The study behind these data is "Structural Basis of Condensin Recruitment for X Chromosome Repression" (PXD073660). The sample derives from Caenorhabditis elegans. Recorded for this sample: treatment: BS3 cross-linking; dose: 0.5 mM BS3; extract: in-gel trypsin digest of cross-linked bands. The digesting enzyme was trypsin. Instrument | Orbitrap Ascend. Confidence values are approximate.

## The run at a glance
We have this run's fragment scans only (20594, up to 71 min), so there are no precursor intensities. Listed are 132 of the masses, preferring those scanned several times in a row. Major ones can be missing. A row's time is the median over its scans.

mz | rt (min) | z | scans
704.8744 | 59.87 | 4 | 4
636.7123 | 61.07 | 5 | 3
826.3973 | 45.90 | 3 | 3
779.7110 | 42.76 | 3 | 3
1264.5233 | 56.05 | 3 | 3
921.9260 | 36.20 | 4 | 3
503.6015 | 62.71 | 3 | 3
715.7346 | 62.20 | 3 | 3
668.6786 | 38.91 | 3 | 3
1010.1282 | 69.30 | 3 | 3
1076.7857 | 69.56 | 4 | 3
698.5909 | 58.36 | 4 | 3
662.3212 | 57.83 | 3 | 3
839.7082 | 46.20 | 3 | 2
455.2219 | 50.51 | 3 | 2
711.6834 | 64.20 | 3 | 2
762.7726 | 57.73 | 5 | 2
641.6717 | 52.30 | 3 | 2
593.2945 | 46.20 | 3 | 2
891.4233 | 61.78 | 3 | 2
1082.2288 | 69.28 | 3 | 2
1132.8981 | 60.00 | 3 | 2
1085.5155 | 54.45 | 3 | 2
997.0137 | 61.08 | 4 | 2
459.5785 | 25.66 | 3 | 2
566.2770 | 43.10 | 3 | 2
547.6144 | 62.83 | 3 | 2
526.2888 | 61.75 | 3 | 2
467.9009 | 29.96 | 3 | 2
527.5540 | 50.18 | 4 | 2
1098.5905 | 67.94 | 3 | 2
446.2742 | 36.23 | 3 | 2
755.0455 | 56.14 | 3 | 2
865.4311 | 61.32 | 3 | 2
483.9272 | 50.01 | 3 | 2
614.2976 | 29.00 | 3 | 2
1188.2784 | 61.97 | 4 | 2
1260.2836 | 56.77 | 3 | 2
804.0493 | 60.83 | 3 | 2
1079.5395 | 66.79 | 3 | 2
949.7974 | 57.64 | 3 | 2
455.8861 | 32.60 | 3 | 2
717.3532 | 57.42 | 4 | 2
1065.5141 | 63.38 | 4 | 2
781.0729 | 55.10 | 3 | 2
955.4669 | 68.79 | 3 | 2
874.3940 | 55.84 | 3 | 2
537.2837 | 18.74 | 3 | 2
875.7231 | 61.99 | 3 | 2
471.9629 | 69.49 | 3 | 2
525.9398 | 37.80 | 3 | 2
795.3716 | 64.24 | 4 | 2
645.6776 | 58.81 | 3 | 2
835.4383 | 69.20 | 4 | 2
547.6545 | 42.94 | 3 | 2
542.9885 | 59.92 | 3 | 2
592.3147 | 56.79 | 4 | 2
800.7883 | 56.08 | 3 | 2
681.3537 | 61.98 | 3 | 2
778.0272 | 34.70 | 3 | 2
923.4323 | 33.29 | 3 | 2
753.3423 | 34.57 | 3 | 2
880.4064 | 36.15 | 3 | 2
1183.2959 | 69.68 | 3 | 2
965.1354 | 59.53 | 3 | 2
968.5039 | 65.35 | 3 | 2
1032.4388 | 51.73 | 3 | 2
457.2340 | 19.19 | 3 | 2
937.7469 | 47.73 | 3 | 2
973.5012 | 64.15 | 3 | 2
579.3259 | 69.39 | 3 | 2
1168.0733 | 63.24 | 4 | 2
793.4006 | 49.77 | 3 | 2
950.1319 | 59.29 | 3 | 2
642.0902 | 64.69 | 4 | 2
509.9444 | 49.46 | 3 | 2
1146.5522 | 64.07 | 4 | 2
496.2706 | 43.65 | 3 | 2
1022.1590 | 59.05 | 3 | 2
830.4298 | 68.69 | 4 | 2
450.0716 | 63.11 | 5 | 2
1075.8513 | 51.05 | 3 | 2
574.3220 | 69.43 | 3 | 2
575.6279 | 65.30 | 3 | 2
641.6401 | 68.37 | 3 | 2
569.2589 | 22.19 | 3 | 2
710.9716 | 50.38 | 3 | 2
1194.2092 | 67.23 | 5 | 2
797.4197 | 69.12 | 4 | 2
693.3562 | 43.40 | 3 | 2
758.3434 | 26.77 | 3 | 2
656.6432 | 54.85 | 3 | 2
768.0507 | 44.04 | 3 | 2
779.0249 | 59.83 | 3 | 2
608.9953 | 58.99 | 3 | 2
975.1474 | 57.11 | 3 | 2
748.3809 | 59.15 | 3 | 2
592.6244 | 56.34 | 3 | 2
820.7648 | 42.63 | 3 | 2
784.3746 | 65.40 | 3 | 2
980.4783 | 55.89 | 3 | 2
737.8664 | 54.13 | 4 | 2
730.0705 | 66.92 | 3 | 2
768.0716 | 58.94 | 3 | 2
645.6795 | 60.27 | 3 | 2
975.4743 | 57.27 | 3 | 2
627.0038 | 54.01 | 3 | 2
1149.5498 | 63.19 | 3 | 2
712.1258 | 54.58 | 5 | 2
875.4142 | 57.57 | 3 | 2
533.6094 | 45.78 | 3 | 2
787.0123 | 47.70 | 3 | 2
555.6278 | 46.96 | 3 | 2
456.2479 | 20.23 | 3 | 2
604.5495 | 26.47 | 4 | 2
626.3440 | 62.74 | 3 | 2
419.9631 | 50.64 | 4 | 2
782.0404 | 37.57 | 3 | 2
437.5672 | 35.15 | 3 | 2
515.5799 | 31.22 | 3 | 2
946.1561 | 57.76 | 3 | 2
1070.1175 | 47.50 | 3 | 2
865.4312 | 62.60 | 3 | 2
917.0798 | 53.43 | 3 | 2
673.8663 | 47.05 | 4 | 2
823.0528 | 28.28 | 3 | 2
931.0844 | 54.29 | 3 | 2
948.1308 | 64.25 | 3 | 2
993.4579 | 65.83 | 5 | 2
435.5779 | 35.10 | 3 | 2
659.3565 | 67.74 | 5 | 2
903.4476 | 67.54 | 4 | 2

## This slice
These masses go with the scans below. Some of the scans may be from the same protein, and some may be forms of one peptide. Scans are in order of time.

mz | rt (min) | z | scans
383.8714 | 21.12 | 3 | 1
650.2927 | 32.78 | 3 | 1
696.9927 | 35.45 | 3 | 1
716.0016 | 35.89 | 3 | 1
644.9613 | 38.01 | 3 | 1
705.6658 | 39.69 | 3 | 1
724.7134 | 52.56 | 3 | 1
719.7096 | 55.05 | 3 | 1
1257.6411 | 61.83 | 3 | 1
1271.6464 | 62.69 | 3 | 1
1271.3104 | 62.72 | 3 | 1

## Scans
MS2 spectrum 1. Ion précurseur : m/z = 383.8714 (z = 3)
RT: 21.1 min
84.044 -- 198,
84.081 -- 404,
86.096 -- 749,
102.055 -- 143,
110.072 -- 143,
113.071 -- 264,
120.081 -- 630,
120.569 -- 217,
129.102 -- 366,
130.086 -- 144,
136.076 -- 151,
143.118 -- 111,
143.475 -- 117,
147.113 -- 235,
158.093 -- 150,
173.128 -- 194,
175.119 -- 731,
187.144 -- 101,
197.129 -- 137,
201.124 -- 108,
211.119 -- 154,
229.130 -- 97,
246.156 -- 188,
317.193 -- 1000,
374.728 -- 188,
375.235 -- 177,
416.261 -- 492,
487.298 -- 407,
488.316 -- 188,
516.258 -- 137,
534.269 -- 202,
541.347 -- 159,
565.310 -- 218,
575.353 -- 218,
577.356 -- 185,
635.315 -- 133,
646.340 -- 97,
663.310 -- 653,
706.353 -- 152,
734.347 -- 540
Labelled peaks:
imm. E-H2O 84.044
imm. E 102.055
imm. Y 136.076
y1-NH3 158.093
y1 175.119
y2-NH3 229.130
y2 246.156
y3 317.193
y4 416.261
y5 487.298
b4-H2O 516.258
b4 534.269
a5 635.315
b5 663.310
a6 706.353
b6 734.347
Peptide matches: {"(+42.01)-ARYTEAVAAR": "65%"}

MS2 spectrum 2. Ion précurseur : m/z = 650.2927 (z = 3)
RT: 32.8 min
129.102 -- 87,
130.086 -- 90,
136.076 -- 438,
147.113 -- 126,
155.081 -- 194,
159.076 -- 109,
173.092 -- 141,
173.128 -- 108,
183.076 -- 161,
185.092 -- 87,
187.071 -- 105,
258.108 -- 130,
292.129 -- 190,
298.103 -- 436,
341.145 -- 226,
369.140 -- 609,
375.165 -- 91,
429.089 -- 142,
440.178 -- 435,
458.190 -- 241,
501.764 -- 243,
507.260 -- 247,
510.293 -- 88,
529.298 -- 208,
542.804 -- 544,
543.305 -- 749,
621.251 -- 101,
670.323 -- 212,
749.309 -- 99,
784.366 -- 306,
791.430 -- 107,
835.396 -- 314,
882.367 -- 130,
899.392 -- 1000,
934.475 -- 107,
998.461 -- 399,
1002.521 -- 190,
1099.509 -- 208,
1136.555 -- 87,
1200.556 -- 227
Labelled peaks:
y1-H2O 129.102
y1-NH3 130.086
imm. Y 136.076
y1 147.113
int. AD-CO 159.076
a2 173.092
b2-H2O 183.076
int. AD 187.071
int. ADA 258.108
int. YQ 292.129
b3-H2O 298.103
b4-H2O 369.140
b5-H2O 440.178
b5 458.190
y4 507.260
b6 621.251
y5 670.323
b7 749.309
y6 784.366
y7-CH4SO 835.396
y7-NH3 882.367
y7 899.392
y8 998.461
y9 1099.509
y10-CH4SO 1136.555
y10 1200.556
Peptide matches: {"EADAAYQTTVDNYNM(+15.99)VK": "99%"}

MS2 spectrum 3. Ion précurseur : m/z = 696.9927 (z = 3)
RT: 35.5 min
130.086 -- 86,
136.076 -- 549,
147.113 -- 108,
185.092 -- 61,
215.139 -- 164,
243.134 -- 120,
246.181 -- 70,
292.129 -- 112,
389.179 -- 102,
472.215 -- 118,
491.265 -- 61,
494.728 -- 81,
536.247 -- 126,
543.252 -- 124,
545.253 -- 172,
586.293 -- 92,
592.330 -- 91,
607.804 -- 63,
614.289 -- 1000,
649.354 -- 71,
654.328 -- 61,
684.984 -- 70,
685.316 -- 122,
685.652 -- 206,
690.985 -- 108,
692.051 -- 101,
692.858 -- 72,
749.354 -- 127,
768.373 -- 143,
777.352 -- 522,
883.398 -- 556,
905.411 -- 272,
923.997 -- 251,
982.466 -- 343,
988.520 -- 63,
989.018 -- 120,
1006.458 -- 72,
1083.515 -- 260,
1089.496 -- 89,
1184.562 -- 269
Labelled peaks:
y1-NH3 130.086
imm. Y 136.076
y1 147.113
y2 246.181
int. YQ 292.129
b7^2 389.179
b4 472.215
y4 491.265
b9-H2O^2 494.728
b5 543.252
b10-H2O^2 545.253
a6 586.293
b6 614.289
y5 654.328
parent-H2O^3 690.985
a7 749.354
y6 768.373
b7 777.352
y7 883.398
b8 905.411
y8 982.466
b9 1006.458
y9 1083.515
b10-H2O 1089.496
y10 1184.562
Peptide matches: {"READAAYQTTVDNYNMVK": "99%"}

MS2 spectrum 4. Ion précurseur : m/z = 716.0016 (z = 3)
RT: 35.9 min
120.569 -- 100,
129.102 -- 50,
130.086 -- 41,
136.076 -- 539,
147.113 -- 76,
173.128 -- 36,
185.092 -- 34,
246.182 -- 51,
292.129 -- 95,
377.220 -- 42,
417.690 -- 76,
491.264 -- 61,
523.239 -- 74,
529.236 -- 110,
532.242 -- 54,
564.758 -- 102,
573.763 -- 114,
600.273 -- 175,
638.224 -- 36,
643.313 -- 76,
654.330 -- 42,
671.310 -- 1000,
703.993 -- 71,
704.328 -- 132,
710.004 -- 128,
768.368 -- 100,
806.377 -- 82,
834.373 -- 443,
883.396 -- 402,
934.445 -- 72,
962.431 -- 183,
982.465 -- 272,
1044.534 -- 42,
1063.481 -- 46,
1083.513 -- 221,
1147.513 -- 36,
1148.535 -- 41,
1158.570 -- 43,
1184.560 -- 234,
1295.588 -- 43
Labelled peaks:
y1-H2O 129.102
y1-NH3 130.086
imm. Y 136.076
y1 147.113
y2 246.182
b5-NH3^2 292.129
y3 377.220
b7^2 417.690
y4 491.264
b9-H2O^2 523.239
b4 529.236
b9^2 532.242
b10-H2O^2 573.763
b5 600.273
a6 643.313
y5 654.330
b6 671.310
y6 768.368
a7 806.377
b7 834.373
y7 883.396
b8 962.431
y8 982.465
b9 1063.481
y9 1083.513
y10 1184.560
y11-NH3 1295.588
Peptide matches: {"(+57.02)-READAAYQTTVDNYNMVK": "40%", "READ(+57.02)AAYQTTVDNYNMVK": "15%", "RE(+57.02)ADAAYQTTVDNYNMVK": "15%"}

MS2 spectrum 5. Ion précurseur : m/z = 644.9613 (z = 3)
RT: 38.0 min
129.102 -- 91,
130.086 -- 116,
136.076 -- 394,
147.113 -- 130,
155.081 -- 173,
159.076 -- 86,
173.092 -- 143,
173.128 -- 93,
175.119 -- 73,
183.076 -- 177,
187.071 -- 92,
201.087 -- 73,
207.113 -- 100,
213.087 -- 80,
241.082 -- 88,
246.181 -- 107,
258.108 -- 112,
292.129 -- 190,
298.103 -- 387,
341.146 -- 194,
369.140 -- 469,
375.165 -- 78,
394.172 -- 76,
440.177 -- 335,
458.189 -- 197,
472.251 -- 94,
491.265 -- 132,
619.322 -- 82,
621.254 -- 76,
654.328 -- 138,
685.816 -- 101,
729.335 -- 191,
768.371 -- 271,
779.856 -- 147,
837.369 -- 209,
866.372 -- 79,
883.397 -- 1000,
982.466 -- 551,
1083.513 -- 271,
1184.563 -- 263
Against scan 2, this peptide measures about 15.99 Da lighter. Recurring here: scan 2's b5, b6 and y1. Moved by the same mass: scan 2's y4 to 491.265, y5 to 654.328, y6 to 768.371, y7 to 883.397, y8 to 982.466.
Labelled peaks:
y1-H2O 129.102
y1-NH3 130.086
imm. Y 136.076
y1 147.113
int. AD-CO 159.076
a2 173.092
b2-H2O 183.076
int. AD 187.071
b2 201.087
y2 246.181
int. ADA 258.108
int. YQ 292.129
b3-H2O 298.103
b4-H2O 369.140
b5-H2O 440.177
b5 458.189
y4 491.265
b6 621.254
y5 654.328
y12-H2O^2 729.335
y6 768.371
y7-NH3 866.372
y7 883.397
y8 982.466
y9 1083.513
y10 1184.563
Peptide matches: {"EADAAYQTTVDNYNMVK": "99%"}

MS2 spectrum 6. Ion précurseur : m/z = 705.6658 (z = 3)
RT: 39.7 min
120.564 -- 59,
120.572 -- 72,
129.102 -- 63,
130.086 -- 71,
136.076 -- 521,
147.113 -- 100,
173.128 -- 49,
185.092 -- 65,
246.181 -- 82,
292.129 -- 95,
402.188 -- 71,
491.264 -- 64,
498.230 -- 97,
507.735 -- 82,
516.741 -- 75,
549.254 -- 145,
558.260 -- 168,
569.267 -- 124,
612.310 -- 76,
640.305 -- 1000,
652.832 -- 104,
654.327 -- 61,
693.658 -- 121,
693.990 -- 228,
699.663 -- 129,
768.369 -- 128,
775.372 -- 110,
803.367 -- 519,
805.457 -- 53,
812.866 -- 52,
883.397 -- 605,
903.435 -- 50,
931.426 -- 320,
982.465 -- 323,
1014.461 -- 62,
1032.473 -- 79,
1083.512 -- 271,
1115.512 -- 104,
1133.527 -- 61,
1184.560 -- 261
Relative to scan 3, this peptide measures about 26.02 Da heavier. Shared peaks include that scan's y2, y4, y5, y6, y7, y8, y9 and y10. Moved by the same mass, divided by the ion's charge: that scan's b4 to 498.230, b5 to 569.267, b6 to 640.305, b7 to 803.367, b7^2 to 402.188.
Labelled peaks:
y1-H2O 129.102
y1-NH3 130.086
imm. Y 136.076
y1 147.113
y2 246.181
int. YQ 292.129
b7^2 402.188
y4 491.264
b4 498.230
b9-H2O^2 507.735
b9^2 516.741
b10-H2O^2 558.260
b5 569.267
a6 612.310
b6 640.305
y5 654.327
parent-H2O^3 699.663
y6 768.369
a7 775.372
b7 803.367
b14^2 812.866
y7 883.397
a8 903.435
b8 931.426
y8 982.465
b9-H2O 1014.461
b9 1032.473
y9 1083.512
b10-H2O 1115.512
b10 1133.527
y10 1184.560
Peptide matches: {"(+26.02)-READAAYQTTVDNYNMVK": "65%"}

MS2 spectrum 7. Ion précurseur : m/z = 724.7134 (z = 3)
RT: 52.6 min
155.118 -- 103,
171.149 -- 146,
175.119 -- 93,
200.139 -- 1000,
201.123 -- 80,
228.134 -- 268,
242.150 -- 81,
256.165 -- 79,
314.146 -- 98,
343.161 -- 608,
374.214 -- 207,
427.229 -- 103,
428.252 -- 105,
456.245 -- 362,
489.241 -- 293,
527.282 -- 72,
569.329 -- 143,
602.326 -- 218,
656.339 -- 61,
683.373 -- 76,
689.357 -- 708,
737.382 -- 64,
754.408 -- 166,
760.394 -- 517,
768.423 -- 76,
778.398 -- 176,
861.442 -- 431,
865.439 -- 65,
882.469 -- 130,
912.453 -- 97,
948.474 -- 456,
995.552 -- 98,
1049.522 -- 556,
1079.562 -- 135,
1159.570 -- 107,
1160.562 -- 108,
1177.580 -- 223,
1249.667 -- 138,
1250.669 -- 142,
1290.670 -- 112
Labelled peaks:
y1 175.119
a2 200.139
int. SI 201.123
b2 228.134
int. QL 242.150
int. NAQ 314.146
b3 343.161
y3 374.214
int. INAQ 427.229
a4 428.252
b4 456.245
y4 489.241
b5 569.329
y5 602.326
b6 683.373
y6 689.357
b7-NH3 737.382
b7 754.408
y7 760.394
y8 861.442
b8-NH3 865.439
b8 882.469
y9 948.474
b9 995.552
y10 1049.522
y11-H2O 1159.570
y11-NH3 1160.562
y11 1177.580
y12 1290.670
Peptide matches: {"(+57.02)-GIDIINAQLQTSTASIDAQR": "65%"}

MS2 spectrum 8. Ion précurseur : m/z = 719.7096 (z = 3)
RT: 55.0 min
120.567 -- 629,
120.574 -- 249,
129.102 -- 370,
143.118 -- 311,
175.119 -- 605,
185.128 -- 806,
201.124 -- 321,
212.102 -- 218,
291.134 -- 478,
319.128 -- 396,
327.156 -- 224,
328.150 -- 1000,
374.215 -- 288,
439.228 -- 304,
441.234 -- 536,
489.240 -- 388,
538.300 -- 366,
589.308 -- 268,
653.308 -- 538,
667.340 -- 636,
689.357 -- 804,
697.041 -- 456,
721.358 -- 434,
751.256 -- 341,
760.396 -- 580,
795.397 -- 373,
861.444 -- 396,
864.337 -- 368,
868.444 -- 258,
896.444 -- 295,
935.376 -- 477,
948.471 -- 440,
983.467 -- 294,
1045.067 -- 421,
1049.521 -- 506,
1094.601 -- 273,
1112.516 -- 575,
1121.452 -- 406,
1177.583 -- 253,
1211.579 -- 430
Labelled peaks:
y1 175.119
a2 185.128
b3 328.150
y3 374.215
b4 441.234
y4 489.240
y6 689.357
y7 760.396
y8 861.444
y9 948.471
y10 1049.521
y11 1177.583
Peptide matches: {"(+42.01)-GIDIINAQLQTSTASIDAQR": "85%"}

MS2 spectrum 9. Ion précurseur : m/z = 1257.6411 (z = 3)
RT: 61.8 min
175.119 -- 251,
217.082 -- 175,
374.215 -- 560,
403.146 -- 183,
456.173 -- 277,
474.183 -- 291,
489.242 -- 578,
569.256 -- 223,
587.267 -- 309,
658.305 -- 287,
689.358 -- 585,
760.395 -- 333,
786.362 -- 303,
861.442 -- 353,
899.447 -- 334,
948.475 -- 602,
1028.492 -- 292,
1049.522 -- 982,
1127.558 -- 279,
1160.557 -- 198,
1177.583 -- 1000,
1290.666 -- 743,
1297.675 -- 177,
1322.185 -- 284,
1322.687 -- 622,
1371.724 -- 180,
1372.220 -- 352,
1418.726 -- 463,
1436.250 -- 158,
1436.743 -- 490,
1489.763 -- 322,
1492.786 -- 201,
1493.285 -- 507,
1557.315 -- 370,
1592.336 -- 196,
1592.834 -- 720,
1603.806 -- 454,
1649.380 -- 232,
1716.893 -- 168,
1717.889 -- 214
Labelled peaks:
y1 175.119
b2 217.082
y3 374.215
b4 403.146
b5-H2O 456.173
b5 474.183
y4 489.242
b6-H2O 569.256
b6 587.267
b7 658.305
y6 689.358
y7 760.395
b8 786.362
y8 861.442
b9 899.447
y9 948.475
b10 1028.492
y10 1049.522
b11 1127.558
y11-NH3 1160.557
y11 1177.583
y12 1290.666
y25^2 1322.185
y25^2 M+1 1322.687
y26^2 1371.724
y26^2 M+1 1372.220
y13 1418.726
y27^2 1436.250
y27^2 M+1 1436.743
y14 1489.763
y28^2 1492.786
y28^2 M+1 1493.285
y30^2 1592.336
y30^2 M+1 1592.834
y15 1603.806
y16 1716.893
y16 M+1 1717.889
Peptide matches: {"SEADALAQLEVGEDVKGIDIINAQLQTSTASIDAQR at M+1": "85%"}

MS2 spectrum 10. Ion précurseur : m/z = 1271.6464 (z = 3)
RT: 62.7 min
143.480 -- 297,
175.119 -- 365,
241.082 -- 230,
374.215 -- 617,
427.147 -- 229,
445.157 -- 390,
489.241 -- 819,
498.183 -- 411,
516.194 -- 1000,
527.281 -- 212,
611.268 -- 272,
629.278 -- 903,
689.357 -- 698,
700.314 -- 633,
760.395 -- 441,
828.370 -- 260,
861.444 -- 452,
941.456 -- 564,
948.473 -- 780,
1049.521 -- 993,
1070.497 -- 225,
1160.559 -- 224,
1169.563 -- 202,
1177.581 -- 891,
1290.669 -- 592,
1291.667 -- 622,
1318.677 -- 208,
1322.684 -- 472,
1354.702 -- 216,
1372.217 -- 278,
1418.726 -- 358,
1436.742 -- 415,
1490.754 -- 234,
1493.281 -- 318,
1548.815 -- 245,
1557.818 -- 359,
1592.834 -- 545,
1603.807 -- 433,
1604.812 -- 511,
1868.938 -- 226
Labelled peaks:
y1 175.119
y3 374.215
y4 489.241
y6 689.357
y7 760.395
y8 861.444
y9 948.473
y10 1049.521
y11-NH3 1160.559
y11 1177.581
y12 1290.669
y12 M+1 1291.667
b25^2 1318.677
y13 1418.726
y15 1603.807
y30-H2O^2 1604.812
b18 1868.938
Peptide matches: {"SEADALAQLEVGEDVK(+43.01)GIDIINAQLQTSTASIDAQR": "30%"}

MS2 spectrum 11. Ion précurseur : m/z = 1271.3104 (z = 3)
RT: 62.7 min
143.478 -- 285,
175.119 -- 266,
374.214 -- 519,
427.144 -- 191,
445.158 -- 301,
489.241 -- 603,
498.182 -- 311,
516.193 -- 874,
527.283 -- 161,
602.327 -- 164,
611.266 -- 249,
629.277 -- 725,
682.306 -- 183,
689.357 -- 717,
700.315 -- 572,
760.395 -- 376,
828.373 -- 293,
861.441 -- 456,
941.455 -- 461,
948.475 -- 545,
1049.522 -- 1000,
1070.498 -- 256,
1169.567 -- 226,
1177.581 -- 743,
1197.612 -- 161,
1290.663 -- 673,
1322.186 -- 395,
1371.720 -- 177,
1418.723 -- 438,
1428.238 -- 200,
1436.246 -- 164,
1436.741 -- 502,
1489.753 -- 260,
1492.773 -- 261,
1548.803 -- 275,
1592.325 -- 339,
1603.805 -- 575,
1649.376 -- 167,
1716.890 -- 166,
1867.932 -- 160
Labelled peaks: no assignments
Peptide matches: no reliable match

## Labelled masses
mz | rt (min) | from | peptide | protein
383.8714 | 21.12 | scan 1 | (+42.01)-ARYTEAVAAR (uncertain) | dpy-27, if the peptide is right
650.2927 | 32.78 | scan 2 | EADAAYQTTVDNYNM(+15.99)VK | dpy-27
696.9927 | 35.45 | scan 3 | READAAYQTTVDNYNMVK | dpy-27
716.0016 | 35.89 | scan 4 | (+57.02)-READAAYQTTVDNYNMVK (only a guess) | dpy-27, if the peptide is right
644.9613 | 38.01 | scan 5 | EADAAYQTTVDNYNMVK | dpy-27
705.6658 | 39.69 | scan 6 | (+26.02)-READAAYQTTVDNYNMVK (uncertain) | dpy-27, if the peptide is right
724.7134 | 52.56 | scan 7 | (+57.02)-GIDIINAQLQTSTASIDAQR (uncertain) | dpy-27, if the peptide is right
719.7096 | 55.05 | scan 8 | (+42.01)-GIDIINAQLQTSTASIDAQR | dpy-27
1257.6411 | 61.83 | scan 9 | SEADALAQLEVGEDVKGIDIINAQLQTSTASIDAQR at M+1 | dpy-27
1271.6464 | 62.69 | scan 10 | SEADALAQLEVGEDVK(+43.01)GIDIINAQLQTSTASIDAQR (only a guess) | dpy-27, if the peptide is right
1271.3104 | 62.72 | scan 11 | no label | -

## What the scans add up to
- Scans 2, 3, 5, 8 and 9: 4 peptides of Chromosome condensation protein dpy-27 (dpy-27, P48996). These scans cover residues 965-1000 and 1011-1028 of its 1469 residues. Scans 1, 4, 6, 7 and 10 may belong here too.